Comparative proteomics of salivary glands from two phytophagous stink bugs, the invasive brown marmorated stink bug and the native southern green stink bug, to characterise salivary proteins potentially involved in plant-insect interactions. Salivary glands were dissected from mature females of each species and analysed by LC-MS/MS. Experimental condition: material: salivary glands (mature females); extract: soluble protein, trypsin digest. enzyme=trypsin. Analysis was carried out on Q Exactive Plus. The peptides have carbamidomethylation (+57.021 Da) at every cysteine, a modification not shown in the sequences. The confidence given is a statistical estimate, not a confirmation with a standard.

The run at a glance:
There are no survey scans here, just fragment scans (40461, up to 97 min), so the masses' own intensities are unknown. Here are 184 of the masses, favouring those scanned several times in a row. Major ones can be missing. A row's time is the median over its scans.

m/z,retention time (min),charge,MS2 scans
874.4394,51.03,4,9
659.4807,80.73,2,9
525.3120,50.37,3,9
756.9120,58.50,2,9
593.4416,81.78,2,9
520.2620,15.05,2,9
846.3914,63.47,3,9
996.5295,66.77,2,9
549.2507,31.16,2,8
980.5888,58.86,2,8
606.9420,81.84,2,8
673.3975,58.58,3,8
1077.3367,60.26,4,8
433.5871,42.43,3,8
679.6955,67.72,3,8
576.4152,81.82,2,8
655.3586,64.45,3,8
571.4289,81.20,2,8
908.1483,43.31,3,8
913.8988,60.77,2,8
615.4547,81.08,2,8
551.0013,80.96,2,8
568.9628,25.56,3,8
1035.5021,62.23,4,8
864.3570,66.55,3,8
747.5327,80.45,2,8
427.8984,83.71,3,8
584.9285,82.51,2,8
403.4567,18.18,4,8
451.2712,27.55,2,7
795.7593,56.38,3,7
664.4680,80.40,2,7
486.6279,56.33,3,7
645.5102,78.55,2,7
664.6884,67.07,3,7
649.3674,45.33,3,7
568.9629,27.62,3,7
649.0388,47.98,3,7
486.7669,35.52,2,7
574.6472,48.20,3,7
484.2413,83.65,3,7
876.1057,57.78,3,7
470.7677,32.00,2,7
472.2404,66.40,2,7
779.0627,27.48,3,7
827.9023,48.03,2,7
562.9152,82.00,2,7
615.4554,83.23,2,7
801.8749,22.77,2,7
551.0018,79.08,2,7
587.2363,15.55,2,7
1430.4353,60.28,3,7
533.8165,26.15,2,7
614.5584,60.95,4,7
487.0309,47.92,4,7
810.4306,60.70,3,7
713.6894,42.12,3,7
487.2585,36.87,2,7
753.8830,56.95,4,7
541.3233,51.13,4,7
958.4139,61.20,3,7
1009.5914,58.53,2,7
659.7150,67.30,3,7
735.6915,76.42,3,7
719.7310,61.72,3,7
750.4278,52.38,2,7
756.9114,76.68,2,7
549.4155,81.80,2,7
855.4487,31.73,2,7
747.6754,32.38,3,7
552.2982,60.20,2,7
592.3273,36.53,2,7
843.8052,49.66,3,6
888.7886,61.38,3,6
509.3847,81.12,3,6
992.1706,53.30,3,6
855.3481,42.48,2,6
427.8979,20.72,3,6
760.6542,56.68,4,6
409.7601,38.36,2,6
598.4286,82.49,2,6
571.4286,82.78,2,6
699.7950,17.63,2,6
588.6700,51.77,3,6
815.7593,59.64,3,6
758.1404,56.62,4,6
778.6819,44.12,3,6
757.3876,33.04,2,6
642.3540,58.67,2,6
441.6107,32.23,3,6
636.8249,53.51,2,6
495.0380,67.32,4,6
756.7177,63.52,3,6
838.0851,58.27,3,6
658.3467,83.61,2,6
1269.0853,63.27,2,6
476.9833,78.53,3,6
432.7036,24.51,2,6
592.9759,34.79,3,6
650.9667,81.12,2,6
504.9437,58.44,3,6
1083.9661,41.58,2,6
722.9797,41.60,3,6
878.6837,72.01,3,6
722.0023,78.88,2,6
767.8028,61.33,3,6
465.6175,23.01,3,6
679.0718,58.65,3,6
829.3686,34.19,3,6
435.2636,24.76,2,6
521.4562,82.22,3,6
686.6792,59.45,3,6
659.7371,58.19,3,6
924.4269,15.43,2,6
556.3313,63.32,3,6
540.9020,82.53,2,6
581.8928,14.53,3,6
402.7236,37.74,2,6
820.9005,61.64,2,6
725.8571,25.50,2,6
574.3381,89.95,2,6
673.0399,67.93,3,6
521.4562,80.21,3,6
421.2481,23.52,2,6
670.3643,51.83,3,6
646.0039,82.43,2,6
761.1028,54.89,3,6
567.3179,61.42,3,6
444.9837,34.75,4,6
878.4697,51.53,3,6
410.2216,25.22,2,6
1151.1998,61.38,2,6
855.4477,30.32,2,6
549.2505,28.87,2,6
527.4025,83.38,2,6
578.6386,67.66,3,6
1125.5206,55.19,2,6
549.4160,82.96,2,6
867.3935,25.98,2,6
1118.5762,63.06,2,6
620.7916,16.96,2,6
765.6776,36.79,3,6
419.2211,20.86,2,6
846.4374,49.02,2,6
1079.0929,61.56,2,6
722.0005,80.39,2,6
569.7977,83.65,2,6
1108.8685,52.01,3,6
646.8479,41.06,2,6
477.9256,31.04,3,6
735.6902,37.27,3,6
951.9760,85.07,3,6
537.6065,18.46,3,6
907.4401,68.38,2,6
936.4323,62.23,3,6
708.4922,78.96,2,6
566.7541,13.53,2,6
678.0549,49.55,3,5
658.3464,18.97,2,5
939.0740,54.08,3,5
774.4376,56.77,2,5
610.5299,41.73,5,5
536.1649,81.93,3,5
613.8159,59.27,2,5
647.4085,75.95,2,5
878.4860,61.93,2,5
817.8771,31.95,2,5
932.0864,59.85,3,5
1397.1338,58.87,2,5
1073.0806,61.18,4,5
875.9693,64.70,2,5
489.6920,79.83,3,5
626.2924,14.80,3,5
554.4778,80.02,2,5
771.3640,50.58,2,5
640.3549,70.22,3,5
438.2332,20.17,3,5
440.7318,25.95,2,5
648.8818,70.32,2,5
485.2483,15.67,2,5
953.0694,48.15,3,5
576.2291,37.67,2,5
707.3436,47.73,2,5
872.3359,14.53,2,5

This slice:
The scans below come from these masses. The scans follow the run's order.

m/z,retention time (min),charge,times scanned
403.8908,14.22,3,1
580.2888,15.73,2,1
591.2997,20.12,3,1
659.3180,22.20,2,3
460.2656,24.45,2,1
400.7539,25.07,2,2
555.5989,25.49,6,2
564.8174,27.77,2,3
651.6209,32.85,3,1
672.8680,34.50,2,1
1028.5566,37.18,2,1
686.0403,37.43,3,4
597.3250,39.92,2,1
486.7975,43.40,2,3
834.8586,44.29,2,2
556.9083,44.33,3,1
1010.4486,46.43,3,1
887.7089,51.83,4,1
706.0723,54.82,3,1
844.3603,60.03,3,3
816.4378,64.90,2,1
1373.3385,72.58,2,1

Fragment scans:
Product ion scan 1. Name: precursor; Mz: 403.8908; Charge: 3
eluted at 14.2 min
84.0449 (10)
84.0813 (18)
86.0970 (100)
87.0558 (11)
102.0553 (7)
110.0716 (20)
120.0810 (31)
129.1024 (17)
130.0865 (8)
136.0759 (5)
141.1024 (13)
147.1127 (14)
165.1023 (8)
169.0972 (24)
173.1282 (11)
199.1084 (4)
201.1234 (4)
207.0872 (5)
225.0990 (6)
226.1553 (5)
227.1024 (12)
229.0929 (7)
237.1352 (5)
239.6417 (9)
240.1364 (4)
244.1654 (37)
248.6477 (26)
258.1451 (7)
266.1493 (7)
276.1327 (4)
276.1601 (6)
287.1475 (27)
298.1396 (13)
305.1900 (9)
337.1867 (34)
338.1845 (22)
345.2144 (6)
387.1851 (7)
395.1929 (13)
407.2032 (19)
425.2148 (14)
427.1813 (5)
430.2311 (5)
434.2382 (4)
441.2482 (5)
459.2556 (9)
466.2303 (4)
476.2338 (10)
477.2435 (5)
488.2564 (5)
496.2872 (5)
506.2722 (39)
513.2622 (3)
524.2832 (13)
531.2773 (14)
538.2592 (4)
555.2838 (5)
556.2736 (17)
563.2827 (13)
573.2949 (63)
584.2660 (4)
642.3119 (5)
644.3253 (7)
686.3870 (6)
Potential peptides:
1. TVHSVINNTPK (confidence 99%)
Annotated peaks: imm. L/I at 86.0970, y5 at 573.2949, b5-H2O at 506.2722, y2 at 244.1654, y9 3+ at 337.1867, b3 at 338.1845, imm. H at 110.0716, b4-H2O at 407.2032, imm. K-NH3 at 84.0813, y5-NH3 at 556.2736, y1-H2O at 129.1024, y1 at 147.1127, b4 at 425.2148, b5 at 524.2832, a2 at 173.1282, imm. N at 87.0558, y4 at 459.2556, y1-NH3 at 130.0865, int(NN) at 229.0929, y6 at 686.3870, int(HS) at 225.0990, y3 at 345.2144, y4-H2O at 441.2482, y2-H2O at 226.1553, int(HS-H2O) at 207.0872, a5 at 496.2872, y5-H2O at 555.2838, int(VH) at 237.1352, b2 at 201.1234, int(TP) at 199.1084

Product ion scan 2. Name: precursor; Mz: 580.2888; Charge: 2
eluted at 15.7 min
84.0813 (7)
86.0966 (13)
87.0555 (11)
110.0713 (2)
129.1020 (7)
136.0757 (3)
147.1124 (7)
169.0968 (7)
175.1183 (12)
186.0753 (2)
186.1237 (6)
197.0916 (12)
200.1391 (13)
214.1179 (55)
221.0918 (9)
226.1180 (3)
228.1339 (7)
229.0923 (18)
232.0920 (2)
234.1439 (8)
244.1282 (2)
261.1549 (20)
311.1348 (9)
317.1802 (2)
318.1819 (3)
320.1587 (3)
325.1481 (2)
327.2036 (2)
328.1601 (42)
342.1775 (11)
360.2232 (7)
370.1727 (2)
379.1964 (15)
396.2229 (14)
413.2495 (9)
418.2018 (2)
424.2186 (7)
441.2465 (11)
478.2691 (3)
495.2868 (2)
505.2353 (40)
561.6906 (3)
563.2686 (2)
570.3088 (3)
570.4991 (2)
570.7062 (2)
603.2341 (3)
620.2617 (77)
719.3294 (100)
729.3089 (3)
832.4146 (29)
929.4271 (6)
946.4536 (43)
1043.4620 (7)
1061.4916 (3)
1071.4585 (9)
Potential peptides:
1. VNNLVDSNER (confidence 99%)
Annotated peaks: y6 at 719.3294, y5 at 620.2617, b2 at 214.1179, y8 at 946.4536, b3 at 328.1601, y4 at 505.2353, y7 at 832.4146, int(NN) at 229.0923, int(NL-CO) at 200.1391, imm. L/I at 86.0966, y1 at 175.1183, b2-NH3 at 197.0916, b4 at 441.2465, int(NNL) at 342.1775, imm. N at 87.0555, a4 at 413.2495, b3-NH3 at 311.1348, int(NL) at 228.1339, b4-NH3 at 424.2186, y9-NH3 at 1043.4620, a2 at 186.1237, y8-NH3 at 929.4271, y5-NH3 at 603.2341, y3 at 418.2018, int(NLV) at 327.2036

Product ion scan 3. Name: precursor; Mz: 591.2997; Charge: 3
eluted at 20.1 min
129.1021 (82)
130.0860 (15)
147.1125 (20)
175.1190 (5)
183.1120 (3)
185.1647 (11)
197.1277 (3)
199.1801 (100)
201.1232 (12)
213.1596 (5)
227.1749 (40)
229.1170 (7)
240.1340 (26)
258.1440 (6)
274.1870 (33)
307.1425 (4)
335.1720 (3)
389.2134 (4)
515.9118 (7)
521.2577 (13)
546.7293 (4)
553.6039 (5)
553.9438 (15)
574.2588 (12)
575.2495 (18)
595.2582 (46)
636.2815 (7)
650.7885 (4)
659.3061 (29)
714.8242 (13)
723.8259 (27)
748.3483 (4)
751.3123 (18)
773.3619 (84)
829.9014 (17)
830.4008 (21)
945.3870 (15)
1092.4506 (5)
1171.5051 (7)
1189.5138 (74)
Potential peptides:
1. IIVEKPFGHDDASSEK (confidence 99%)
Annotated peaks: a2 at 199.1801, y14 2+ at 773.3619, y1-H2O at 129.1021, y11 at 1189.5138, y11 2+ at 595.2582, b2 at 227.1749, y12 2+ at 659.3061, y13 2+ at 723.8259, y15 2+ isotope at 830.4008, y1 at 147.1125, y7 at 751.3123, y15 2+ at 829.9014, y9 at 945.3870, y1-NH3 at 130.0860, y5 at 521.2577, y13-H2O 2+ at 714.8242, int(VE-CO) at 201.1232, int(IV-CO) at 185.1647, y6 at 636.2815, y11-H2O at 1171.5051, int(VE) at 229.1170, y14 3+ at 515.9118, y2-H2O at 258.1440, y15 3+ at 553.6039, int(IV) at 213.1596, y10 at 1092.4506, y12-NH3 2+ at 650.7885, y10 2+ at 546.7293

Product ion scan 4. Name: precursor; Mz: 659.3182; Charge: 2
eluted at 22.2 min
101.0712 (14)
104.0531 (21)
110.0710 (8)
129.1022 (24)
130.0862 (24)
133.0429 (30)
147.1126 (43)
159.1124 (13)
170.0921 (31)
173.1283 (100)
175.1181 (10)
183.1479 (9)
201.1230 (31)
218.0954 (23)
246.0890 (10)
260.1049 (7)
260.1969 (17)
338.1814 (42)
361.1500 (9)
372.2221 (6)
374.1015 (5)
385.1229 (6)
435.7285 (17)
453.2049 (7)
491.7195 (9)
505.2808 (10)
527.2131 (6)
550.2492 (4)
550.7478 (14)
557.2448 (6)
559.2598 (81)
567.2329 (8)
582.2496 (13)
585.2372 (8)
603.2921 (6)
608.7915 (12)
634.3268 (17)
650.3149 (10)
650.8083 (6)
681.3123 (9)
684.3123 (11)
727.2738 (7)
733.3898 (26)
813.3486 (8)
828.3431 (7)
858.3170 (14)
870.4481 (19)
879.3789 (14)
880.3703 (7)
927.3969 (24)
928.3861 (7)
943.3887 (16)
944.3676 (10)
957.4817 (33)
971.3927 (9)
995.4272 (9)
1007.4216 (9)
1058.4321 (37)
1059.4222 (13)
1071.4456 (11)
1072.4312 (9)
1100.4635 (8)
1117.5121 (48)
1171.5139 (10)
Potential peptides:
1. TVCSHVENMIK (confidence 99%)
Annotated peaks: a2 at 173.1283, y9 2+ at 559.2598, y9 at 1117.5121, y1 at 147.1126, b9 at 1058.4321, y8 at 957.4817, b2 at 201.1230, imm. C(cam) at 133.0429, y6 at 733.3898, y1-NH3 at 130.0862, y1-H2O at 129.1022, b8 at 927.3969, int(NM-CO) at 218.0954, imm. M at 104.0531, y7 at 870.4481, y2 at 260.1969, y5 at 634.3268, y7 2+ at 435.7285, y9-NH3 2+ at 550.7478, y10 2+ at 608.7915, b6 at 684.3123, y4 at 505.2808, parent-H2O 2+ at 650.3149, b10 at 1171.5139, int(NM) at 246.0890, b3 at 361.1500, imm. H at 110.0710, b7 at 813.3486, b5-H2O at 567.2329, int(SHVE) at 453.2049, int(VC) at 260.1049, parent-NH3 2+ at 650.8083, y9-H2O 2+ at 550.2492

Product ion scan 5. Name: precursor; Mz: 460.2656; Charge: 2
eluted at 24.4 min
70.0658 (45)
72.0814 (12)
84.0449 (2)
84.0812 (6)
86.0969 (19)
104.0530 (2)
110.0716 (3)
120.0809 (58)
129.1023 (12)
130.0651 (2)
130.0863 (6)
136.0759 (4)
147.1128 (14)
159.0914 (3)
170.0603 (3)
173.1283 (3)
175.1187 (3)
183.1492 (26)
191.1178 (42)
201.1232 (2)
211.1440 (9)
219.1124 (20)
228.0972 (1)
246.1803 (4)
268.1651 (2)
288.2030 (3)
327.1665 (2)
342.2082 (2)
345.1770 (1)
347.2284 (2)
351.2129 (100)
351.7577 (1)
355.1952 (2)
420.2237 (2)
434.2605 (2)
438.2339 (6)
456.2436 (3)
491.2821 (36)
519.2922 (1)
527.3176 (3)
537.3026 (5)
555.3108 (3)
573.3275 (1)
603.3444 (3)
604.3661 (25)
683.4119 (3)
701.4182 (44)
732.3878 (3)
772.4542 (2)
Potential peptides:
1. FAPLGSTVK (confidence 99%)
Annotated peaks: y7 2+ at 351.2129, imm. F at 120.0809, imm. P at 70.0658, y7 at 701.4182, a2 at 191.1178, y5 at 491.2821, int(PL-CO) at 183.1492, y6 at 604.3661, b2 at 219.1124, imm. L/I at 86.0969, y1 at 147.1128, y1-H2O at 129.1023, imm. V at 72.0814, int(PL) at 211.1440, y1-NH3 at 130.0863, imm. K-NH3 at 84.0812, y2 at 246.1803, int(PLGST) at 456.2436, y7-H2O at 683.4119, int(PLGSTV) at 555.3108, int(TV-CO) at 173.1283, int(TV) at 201.1232, int(PLGS) at 355.1952, y3 at 347.2284, y7-H2O 2+ at 342.2082, y8 at 772.4542, int(PLG) at 268.1651, y4 at 434.2605, int(GSTV) at 345.1770

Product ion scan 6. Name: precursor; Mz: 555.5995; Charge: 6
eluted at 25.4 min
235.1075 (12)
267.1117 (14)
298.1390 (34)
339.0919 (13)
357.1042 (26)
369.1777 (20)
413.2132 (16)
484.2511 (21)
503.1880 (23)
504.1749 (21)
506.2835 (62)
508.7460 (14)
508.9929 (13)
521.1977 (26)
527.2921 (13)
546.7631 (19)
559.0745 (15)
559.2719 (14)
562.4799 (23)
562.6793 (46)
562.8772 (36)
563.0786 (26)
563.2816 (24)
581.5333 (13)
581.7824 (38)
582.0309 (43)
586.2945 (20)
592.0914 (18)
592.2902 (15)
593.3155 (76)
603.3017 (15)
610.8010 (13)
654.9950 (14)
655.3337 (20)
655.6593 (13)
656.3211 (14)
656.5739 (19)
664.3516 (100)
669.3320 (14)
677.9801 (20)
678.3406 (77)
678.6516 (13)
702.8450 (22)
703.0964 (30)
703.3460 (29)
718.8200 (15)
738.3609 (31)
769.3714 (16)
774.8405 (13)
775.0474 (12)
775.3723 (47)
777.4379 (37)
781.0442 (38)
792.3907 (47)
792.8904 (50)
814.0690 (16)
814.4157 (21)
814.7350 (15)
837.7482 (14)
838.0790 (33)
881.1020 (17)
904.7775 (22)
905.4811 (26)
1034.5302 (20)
Potential peptides: no peptide assigned

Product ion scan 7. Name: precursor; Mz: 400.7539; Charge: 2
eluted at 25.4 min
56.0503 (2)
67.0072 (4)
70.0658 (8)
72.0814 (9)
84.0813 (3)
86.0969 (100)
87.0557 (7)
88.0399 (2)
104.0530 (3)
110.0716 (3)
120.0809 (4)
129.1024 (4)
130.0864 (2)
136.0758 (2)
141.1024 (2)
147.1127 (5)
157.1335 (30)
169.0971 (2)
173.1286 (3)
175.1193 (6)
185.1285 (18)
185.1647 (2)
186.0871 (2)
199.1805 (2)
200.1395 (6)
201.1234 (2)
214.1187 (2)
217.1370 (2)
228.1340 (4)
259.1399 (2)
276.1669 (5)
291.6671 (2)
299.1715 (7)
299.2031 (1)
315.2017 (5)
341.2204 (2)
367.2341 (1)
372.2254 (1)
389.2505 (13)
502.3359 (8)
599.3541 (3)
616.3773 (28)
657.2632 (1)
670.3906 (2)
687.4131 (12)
Potential peptides:
1. LANLLTR (confidence 99%)
Annotated peaks: imm. L/I at 86.0969, a2 at 157.1335, y5 at 616.3773, b2 at 185.1285, y3 at 389.2505, y6 at 687.4131, y4 at 502.3359, b3 at 299.1715, imm. N at 87.0557, int(NL-CO) at 200.1395, y1 at 175.1193, y2 at 276.1669, int(NL) at 228.1340, y5-NH3 at 599.3541, y2-NH3 at 259.1399, y6-NH3 at 670.3906, int(AN) at 186.0871, int(NLL) at 341.2204, y3-NH3 at 372.2254

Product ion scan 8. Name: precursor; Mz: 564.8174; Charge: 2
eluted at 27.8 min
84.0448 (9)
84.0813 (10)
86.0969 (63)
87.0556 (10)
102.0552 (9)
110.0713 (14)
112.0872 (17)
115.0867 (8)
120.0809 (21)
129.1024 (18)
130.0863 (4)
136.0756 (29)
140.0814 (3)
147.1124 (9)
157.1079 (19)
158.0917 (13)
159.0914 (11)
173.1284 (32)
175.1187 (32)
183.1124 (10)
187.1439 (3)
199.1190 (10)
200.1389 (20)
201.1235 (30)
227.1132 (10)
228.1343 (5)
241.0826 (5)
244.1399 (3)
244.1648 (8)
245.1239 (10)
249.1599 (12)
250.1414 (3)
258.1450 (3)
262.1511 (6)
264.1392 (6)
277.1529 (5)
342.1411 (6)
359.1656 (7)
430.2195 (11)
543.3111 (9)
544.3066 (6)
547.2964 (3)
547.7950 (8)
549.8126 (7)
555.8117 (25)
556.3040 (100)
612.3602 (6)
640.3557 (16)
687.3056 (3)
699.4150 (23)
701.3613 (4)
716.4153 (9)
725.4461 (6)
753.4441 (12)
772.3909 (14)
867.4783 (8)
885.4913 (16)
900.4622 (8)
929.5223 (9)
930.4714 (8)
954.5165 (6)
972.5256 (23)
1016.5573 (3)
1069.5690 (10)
Potential peptides:
1. RSWPLLNSR (confidence 99%)
Annotated peaks: parent-NH3 2+ at 556.3040, imm. L/I at 86.0969, y1 at 175.1187, parent-H2O 2+ at 555.8117, y6 at 699.4150, y8 at 972.5256, int(LN-CO) at 200.1389, y1-H2O at 157.1079, imm. R-NH3 at 112.0872, b5 at 640.3557, y7 at 885.4913, y1-NH3 at 158.0917, b6 at 753.4441, b3 at 430.2195, imm. W at 159.0914, imm. N at 87.0556, y2-NH3 at 245.1239, b2-NH3 at 227.1132, b7 at 867.4783, y3-NH3 at 359.1656, b8 at 954.5165, b4 2+ at 264.1392, y2 at 262.1511, a6 at 725.4461, a5 at 612.3602, int(LN) at 228.1343, b2 at 244.1399

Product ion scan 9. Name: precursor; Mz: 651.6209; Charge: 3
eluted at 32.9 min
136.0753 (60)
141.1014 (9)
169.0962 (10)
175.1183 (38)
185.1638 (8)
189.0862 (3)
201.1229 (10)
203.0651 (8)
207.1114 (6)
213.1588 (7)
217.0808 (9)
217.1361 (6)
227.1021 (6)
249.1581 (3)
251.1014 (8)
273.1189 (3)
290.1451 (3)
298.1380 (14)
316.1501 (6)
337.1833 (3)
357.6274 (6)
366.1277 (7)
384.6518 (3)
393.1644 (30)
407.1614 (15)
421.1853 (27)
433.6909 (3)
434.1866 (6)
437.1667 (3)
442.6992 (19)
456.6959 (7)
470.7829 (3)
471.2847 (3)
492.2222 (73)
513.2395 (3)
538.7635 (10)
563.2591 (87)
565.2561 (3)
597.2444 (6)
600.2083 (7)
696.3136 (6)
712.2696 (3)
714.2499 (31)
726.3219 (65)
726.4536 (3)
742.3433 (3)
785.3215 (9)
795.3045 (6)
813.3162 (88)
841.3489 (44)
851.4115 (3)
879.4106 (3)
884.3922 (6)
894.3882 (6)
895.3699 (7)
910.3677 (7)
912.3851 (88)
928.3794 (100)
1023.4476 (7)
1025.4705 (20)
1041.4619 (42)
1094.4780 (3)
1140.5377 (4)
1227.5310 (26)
Potential peptides:
1. TDMDHNVVISDYAAMDR (confidence 99%)
Annotated peaks: y8 at 928.3794, b7 at 813.3162, b8 at 912.3851, y5 at 563.2591, y4 at 492.2222, y6 at 726.3219, imm. Y at 136.0753, y7 at 841.3489, y9 at 1041.4619, y1 at 175.1183, b6 at 714.2499, y3 at 421.1853, b11 at 1227.5310, b9 at 1025.4705, b7 2+ at 407.1614, int(ISD-H2O) at 298.1380, int(IS) at 201.1229, a7 at 785.3215, b2 at 217.0808, int(VI-CO) at 185.1638, int(SD) at 203.0651, b5 at 600.2083, y8-H2O at 910.3677, b8 2+ at 456.6959, int(SDY) at 366.1277, y9-H2O at 1023.4476, int(VI) at 213.1588, b7-H2O at 795.3045, a8 at 884.3922, int(ISD) at 316.1501, b6 2+ at 357.6274, y10 at 1140.5377, y2-NH3 at 273.1189, int(SDYA) at 437.1667, b9 2+ at 513.2395, y2 at 290.1451, a2 at 189.0862

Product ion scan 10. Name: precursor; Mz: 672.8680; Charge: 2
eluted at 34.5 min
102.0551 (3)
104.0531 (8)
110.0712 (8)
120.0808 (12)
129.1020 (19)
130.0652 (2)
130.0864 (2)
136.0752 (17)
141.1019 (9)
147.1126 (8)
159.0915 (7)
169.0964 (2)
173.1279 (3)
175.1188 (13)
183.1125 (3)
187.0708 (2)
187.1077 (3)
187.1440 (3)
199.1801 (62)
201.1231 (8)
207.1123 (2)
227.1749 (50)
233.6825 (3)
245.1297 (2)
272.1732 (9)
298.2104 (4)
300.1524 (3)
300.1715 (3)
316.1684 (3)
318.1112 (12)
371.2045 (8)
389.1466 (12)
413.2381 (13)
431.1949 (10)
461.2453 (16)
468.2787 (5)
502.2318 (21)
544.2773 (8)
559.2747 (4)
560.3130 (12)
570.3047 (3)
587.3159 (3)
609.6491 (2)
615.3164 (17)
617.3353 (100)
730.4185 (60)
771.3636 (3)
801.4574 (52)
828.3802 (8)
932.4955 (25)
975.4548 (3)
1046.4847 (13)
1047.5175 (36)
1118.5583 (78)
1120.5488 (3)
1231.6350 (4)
Potential peptides:
1. ILADMAIGVNTAR (confidence 99%)
Annotated peaks: y6 at 617.3353, y11 at 1118.5583, a2 at 199.1801, y7 at 730.4185, y8 at 801.4574, b2 at 227.1749, y10 at 1047.5175, y9 at 932.4955, b6 at 615.3164, y4 at 461.2453, b4 at 413.2381, y1 at 175.1188, y5 at 560.3130, int(ADM) at 318.1112, int(ADMA) at 389.1466, int(LADM) at 431.1949, b5 at 544.2773, imm. M at 104.0531, y12 at 1231.6350, b3 at 298.2104, int(LAD) at 300.1524, a6 at 587.3159, int(MAI) at 316.1684, int(AD) at 187.0708

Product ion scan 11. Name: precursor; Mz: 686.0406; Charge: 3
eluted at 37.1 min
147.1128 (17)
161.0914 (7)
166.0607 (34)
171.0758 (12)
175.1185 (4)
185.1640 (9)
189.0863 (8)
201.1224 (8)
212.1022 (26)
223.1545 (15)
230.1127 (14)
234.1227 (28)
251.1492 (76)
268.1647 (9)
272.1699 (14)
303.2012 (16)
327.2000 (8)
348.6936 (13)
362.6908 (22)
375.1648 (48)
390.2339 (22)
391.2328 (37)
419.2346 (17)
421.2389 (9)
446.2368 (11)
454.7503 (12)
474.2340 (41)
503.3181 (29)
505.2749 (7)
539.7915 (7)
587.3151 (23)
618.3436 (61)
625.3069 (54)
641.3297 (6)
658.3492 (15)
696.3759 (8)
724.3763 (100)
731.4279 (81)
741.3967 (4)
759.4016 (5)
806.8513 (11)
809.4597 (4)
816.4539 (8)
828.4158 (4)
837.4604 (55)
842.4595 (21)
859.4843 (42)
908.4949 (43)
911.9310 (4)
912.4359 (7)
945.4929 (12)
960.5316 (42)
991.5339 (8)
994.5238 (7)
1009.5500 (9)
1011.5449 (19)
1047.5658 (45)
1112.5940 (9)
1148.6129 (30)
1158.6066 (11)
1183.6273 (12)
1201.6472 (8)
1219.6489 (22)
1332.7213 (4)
Potential peptides: no peptide assigned

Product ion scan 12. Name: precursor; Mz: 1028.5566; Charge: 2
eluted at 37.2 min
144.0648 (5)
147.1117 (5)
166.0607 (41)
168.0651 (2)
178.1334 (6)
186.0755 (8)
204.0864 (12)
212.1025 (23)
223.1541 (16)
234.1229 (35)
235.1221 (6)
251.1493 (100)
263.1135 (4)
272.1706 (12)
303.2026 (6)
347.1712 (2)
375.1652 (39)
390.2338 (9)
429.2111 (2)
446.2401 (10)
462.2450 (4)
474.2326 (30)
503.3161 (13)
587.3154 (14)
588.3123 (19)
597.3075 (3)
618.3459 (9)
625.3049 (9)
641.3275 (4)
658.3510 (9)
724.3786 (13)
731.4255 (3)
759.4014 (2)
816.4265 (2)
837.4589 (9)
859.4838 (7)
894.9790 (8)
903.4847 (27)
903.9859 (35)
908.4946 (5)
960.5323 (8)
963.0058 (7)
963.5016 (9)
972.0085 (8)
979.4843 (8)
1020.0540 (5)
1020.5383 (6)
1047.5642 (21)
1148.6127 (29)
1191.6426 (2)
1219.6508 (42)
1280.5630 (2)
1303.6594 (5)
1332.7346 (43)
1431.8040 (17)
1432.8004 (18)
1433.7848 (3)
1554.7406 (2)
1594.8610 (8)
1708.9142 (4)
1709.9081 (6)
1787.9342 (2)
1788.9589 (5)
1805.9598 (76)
Potential peptides: unknown

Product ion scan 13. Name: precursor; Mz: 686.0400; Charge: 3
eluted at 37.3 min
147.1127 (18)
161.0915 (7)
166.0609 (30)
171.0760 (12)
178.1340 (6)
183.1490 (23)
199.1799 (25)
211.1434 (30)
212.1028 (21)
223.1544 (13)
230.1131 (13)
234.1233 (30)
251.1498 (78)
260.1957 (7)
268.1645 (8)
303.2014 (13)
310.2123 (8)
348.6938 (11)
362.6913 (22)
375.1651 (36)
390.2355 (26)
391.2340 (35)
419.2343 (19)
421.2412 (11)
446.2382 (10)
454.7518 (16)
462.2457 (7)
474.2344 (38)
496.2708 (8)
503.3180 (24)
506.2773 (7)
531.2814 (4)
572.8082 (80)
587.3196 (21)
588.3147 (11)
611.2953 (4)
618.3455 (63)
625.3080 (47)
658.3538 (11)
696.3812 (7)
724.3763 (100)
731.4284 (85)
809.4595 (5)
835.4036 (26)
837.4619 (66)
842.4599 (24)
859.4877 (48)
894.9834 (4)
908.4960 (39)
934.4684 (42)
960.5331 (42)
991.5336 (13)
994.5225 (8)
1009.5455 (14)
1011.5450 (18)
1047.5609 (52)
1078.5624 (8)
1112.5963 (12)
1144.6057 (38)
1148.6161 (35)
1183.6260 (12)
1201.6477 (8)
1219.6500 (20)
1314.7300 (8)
Potential peptides: no confident match

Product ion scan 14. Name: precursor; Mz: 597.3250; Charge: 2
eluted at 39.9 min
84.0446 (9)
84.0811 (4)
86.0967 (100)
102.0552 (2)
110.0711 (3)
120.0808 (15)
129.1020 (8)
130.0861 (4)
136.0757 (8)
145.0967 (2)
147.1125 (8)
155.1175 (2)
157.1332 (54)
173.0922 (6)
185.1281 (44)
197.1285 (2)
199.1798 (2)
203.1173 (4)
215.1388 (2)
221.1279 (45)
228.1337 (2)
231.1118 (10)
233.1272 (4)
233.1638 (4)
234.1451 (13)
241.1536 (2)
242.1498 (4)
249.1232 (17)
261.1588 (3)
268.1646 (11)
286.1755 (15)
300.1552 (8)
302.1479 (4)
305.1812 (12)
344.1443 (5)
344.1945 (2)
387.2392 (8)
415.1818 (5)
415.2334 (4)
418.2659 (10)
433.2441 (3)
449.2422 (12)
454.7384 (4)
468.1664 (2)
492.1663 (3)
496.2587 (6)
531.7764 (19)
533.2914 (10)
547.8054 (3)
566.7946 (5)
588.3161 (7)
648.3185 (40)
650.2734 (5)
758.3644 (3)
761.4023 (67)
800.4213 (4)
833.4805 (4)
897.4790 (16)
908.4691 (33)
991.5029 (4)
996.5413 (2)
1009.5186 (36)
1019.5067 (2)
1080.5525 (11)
Potential peptides:
1. LATFIDDLASK (confidence 99%)
Annotated peaks: imm. L/I at 86.0967, y7 at 761.4023, a2 at 157.1332, int(TF-CO) at 221.1279, b2 at 185.1281, y6 at 648.3185, y9 at 1009.5186, y8 at 908.4691, y10-H2O 2+ at 531.7764, int(TF) at 249.1232, b3 at 286.1755, imm. F at 120.0808, y2 at 234.1451, y3 at 305.1812, b3-H2O at 268.1646, y10 at 1080.5525, y5 at 533.2914, y4 at 418.2659, int(TF-H2O) at 231.1118, y1 at 147.1125, y1-H2O at 129.1020, int(DLA) at 300.1552, parent-H2O 2+ at 588.3161, y9-H2O 2+ at 496.2587, int(AT) at 173.0922, int(IDD) at 344.1443, int(DDLA) at 415.1818, y8 2+ at 454.7384, b4-H2O at 415.2334, y1-NH3 at 130.0861, int(FI-CO) at 233.1638, imm. K-NH3 at 84.0811, y9-H2O at 991.5029, b4 at 433.2441, int(FI) at 261.1588, b7-H2O at 758.3644, int(AT-CO) at 145.0967

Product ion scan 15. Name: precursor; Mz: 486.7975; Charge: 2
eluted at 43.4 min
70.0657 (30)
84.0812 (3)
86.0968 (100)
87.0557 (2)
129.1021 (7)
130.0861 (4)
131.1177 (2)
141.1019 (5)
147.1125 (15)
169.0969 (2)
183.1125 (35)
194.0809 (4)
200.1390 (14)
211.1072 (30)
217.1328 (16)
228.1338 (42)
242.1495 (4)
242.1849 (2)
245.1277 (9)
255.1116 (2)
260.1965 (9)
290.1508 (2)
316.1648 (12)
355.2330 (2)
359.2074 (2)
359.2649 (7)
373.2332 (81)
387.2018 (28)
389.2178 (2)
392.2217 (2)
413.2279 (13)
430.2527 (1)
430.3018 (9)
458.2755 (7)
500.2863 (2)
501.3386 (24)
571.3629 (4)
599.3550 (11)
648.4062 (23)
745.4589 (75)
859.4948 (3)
Potential peptides:
1. LNPFAAVLK (confidence 99%)
Annotated peaks: imm. L/I at 86.0968, y7 2+ at 373.2332, y7 at 745.4589, b2 at 228.1338, imm. P at 70.0657, b2-NH3 at 211.1072, int(PFAA) at 387.2018, y5 at 501.3386, y6 at 648.4062, int(PF-CO) at 217.1328, y1 at 147.1125, a2 at 200.1390, int(PFA) at 316.1648, int(PFAAVL) at 599.3550, int(PF) at 245.1277, y4 at 430.3018, y2 at 260.1965, y3 at 359.2649, y1-H2O at 129.1021, int(AAV) at 242.1495, y1-NH3 at 130.0861, y8 at 859.4948, imm. K-NH3 at 84.0812, int(FAAV) at 389.2178, int(AAVL) at 355.2330, y2-H2O at 242.1849, int(FAA) at 290.1508, imm. N at 87.0557, y8 2+ at 430.2527

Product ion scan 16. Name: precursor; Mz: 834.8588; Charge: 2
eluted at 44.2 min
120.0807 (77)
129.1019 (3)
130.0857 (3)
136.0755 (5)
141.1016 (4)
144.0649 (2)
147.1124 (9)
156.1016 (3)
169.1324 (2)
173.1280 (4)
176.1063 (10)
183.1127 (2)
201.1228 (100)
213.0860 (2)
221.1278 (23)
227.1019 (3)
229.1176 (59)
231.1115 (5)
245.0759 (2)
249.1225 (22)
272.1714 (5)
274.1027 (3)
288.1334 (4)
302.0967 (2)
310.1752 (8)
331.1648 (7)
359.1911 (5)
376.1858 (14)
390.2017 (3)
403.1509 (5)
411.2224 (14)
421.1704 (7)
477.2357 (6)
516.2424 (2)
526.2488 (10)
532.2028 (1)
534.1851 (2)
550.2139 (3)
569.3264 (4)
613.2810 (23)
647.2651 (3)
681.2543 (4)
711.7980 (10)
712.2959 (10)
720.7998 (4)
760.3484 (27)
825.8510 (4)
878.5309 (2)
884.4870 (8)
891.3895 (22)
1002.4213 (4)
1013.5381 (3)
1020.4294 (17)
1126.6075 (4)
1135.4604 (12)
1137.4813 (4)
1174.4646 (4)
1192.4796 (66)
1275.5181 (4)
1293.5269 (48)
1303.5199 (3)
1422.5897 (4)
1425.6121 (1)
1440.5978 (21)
Potential peptides:
1. DIFTGDEMFSDTYK (confidence 99%)
Annotated peaks: a2 at 201.1228, imm. F at 120.0807, y10 at 1192.4796, b2 at 229.1176, y11 at 1293.5269, y6 at 760.3484, y5 at 613.2810, int(FT-CO) at 221.1278, int(FT) at 249.1225, y7 at 891.3895, y12 at 1440.5978, y8 at 1020.4294, b3 at 376.1858, y3 at 411.2224, y9 at 1135.4604, y12-H2O 2+ isotope at 712.2959, y4 at 526.2488, y12-H2O 2+ at 711.7980, y1 at 147.1124, y2 at 310.1752, int(FTGD) at 421.1704, b4 at 477.2357, int(FT-H2O) at 231.1115, imm. Y at 136.0755, y12 2+ at 720.7998, y10-H2O at 1174.4646, y12-H2O at 1422.5897, y11-H2O at 1275.5181, y8-H2O at 1002.4213, parent-H2O 2+ at 825.8510, int(TGD) at 274.1027, y1-NH3 at 130.0857, y1-H2O at 129.1019, y11 2+ at 647.2651, int(DE) at 245.0759, int(GDE) at 302.0967, b5-H2O at 516.2424

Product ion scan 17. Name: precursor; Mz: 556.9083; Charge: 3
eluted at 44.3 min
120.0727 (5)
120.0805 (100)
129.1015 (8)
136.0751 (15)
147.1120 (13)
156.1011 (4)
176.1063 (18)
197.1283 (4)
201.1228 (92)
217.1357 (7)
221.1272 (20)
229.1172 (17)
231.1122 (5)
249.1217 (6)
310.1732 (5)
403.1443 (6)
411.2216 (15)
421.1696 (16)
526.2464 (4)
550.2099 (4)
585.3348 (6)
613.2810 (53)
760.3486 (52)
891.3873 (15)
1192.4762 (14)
The same neutral mass as scan 16, at another charge and at about the same time. The peaks in common include scan 16's y1, y2, y3, y4, y5, y6, y7 and y10.
Potential peptides:
1. DIFTGDEMFSDTYK (confidence 99%)
Annotated peaks: imm. F at 120.0805, a2 at 201.1228, y5 at 613.2810, y6 at 760.3486, int(FT-CO) at 221.1272, b2 at 229.1172, int(FTGD) at 421.1696, imm. Y at 136.0751, y3 at 411.2216, y7 at 891.3873, y10 at 1192.4762, y1 at 147.1120, y1-H2O at 129.1015, int(TGDE) at 403.1443, int(FT) at 249.1217, y2 at 310.1732, int(FT-H2O) at 231.1122, y4 at 526.2464

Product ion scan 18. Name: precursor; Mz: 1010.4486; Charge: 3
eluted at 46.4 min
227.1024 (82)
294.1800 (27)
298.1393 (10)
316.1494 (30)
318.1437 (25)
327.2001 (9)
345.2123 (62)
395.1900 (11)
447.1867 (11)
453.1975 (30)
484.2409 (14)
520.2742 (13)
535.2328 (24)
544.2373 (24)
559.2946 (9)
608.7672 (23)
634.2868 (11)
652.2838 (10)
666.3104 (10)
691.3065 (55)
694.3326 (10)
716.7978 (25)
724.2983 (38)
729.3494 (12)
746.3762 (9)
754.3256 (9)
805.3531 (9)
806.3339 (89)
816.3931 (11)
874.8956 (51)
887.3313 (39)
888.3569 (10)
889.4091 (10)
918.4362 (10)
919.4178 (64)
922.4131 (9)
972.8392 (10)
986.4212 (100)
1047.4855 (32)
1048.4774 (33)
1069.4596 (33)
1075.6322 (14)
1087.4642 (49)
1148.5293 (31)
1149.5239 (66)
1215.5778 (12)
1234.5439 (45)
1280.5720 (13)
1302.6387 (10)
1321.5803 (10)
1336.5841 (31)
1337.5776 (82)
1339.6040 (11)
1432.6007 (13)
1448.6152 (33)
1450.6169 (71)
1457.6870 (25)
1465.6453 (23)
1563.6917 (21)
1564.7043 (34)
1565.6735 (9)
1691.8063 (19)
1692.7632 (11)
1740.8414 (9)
Potential peptides:
1. HGLEDGDYVTFSEIQGMTELN(deam)GCEPTK via the M+1 peak (confidence 90%)
Annotated peaks: b9 at 986.4212, y7 at 806.3339, int(EP) at 227.1024, y12 at 1337.5776, b13 at 1450.6169, y10 at 1149.5239, y8 at 919.4178, y3 at 345.2123, y6 at 691.3065, b16 2+ at 874.8956, b10 at 1087.4642, b11 at 1234.5439, b7 at 724.2983, b14 isotope at 1564.7043, b10-H2O at 1069.4596, y9 at 1048.4774, y13-NH3 at 1448.6152, b13-H2O 2+ at 716.7978, b10 2+ at 544.2373, b10-H2O 2+ at 535.2328, y13 at 1465.6453, b11-H2O 2+ at 608.7672, b14 at 1563.6917, b13-H2O at 1432.6007, y11 at 1280.5720, y5 at 634.2868, b12-H2O 2+ at 652.2838, b12 at 1321.5803, y3-H2O at 327.2001

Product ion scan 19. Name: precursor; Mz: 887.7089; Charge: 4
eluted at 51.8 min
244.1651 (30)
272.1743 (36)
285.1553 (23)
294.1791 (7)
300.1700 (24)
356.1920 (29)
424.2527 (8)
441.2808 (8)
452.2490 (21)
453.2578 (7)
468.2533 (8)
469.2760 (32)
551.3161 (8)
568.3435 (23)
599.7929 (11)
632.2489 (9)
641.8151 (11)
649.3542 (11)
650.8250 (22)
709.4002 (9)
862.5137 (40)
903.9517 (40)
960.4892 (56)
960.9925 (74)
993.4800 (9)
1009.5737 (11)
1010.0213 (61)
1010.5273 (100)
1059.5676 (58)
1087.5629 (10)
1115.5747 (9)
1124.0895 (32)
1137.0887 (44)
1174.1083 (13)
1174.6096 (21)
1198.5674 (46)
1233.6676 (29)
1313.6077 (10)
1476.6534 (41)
Potential peptides:
1. AIGNIVTGTDEQTQVVLNCDALSHFPALLSHPK via the M+2 peak (confidence 90%)
Annotated peaks: y18 2+ isotope at 1010.5273, y17 2+ isotope at 960.9925, y18 2+ at 1010.0213, y19 2+ at 1059.5676, y17 2+ at 960.4892, y8 at 862.5137, y16 2+ at 903.9517, b5 at 469.2760, y2 at 244.1651, y11 at 1233.6676, b4 at 356.1920, b6 at 568.3435, int(IGN) at 285.1553, y21 2+ isotope at 1174.6096, b5-NH3 at 452.2490, y21 2+ at 1174.1083, y9 at 1009.5737, y13 2+ at 709.4002, y27 3+ at 993.4800, b6-NH3 at 551.3161, y4 at 468.2533, a5 at 441.2808

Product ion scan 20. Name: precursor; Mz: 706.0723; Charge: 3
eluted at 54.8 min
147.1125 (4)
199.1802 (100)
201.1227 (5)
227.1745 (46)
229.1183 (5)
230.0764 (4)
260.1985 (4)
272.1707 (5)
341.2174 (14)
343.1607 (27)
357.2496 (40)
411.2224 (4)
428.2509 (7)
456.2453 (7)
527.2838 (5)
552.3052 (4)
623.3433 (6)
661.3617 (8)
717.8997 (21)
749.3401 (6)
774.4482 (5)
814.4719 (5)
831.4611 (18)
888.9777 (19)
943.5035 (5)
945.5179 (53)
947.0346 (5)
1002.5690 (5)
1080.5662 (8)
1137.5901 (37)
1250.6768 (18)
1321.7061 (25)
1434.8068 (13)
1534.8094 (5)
Potential peptides:
1. LILDNILAIGHENITEPLK (confidence 99%)
Annotated peaks: a2 at 199.1802, y17 2+ at 945.5179, b2 at 227.1745, y3 at 357.2496, y10 at 1137.5901, int(LDN) at 343.1607, y12 at 1321.7061, y13 2+ at 717.8997, y16 2+ at 888.9777, y11 at 1250.6768, y15 2+ at 831.4611, int(NIL) at 341.2174, y13 at 1434.8068, y9 at 1080.5662, y12 2+ at 661.3617, int(ILDN) at 456.2453, y7 at 814.4719, y8 at 943.5035, y14 2+ at 774.4482, int(LD-CO) at 201.1227, int(LD) at 229.1183, int(DN) at 230.0764, b5-NH3 at 552.3052, y1 at 147.1125, y2 at 260.1985

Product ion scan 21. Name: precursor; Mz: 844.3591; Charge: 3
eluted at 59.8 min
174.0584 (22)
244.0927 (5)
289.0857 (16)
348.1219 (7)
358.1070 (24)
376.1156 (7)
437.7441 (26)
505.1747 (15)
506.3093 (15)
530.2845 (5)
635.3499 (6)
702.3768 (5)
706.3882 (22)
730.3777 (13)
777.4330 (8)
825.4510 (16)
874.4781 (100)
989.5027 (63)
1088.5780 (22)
Potential peptides:
1. (ac)-MDSFGDNFDENEVDPAAEFLAR (confidence 90%)
Annotated peaks: y8 at 874.4781, y9 at 989.5027, y8 2+ at 437.7441, b3-H2O at 358.1070, b1 at 174.0584, y6 at 706.3882, y10 at 1088.5780, b2 at 289.0857, y4 at 506.3093, b4-H2O at 505.1747, y7 at 777.4330, b3 at 376.1156, a3 at 348.1219, y5 at 635.3499, int(EN) at 244.0927

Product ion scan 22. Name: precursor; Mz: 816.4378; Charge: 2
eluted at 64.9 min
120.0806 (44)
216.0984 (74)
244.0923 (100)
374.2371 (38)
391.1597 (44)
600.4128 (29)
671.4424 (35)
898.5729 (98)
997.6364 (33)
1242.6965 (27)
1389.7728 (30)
Potential peptides:
1. NEFDEVVQALINIK (confidence 99%)
Annotated peaks: b2 at 244.0923, y8 at 898.5729, a2 at 216.0984, b3 at 391.1597, imm. F at 120.0806, y3 at 374.2371, y6 at 671.4424, y9 at 997.6364, y5 at 600.4128

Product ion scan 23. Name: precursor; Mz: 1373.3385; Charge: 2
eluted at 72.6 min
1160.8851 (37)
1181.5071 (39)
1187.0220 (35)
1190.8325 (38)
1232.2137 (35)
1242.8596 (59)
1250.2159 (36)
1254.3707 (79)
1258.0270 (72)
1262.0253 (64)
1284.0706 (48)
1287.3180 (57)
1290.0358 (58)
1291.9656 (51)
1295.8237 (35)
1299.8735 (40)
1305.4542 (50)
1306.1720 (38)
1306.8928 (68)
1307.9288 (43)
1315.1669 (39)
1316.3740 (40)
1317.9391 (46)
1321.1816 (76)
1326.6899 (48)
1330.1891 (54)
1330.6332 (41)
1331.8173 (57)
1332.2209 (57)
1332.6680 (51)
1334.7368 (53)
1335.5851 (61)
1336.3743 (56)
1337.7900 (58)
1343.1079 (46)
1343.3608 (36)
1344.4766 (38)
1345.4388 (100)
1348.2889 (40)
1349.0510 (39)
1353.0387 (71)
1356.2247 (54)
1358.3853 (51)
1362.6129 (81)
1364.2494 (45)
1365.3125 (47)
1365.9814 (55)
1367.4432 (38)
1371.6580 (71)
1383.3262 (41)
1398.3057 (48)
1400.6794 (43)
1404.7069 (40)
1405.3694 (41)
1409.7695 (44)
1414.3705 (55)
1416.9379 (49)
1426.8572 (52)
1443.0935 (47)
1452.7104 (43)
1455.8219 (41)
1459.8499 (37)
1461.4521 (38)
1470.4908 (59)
Potential peptides: no reliable match

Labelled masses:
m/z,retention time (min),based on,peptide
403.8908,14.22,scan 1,TVHSVINNTPK
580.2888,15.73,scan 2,VNNLVDSNER
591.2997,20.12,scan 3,IIVEKPFGHDDASSEK
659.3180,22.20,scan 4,TVCSHVENMIK
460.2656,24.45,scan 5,FAPLGSTVK
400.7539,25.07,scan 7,LANLLTR
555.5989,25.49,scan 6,unassigned
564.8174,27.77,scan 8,RSWPLLNSR
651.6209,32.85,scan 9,TDMDHNVVISDYAAMDR
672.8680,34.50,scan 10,ILADMAIGVNTAR
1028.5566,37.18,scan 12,unassigned
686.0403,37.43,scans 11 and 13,unassigned
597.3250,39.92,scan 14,LATFIDDLASK
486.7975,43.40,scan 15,LNPFAAVLK
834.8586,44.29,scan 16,DIFTGDEMFSDTYK
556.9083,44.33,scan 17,DIFTGDEMFSDTYK
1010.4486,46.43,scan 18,HGLEDGDYVTFSEIQGMTELN(deam)GCEPTK via the M+1 peak
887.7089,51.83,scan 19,AIGNIVTGTDEQTQVVLNCDALSHFPALLSHPK via the M+2 peak
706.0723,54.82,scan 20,LILDNILAIGHENITEPLK
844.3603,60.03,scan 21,(ac)-MDSFGDNFDENEVDPAAEFLAR
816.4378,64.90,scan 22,NEFDEVVQALINIK
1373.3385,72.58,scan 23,unassigned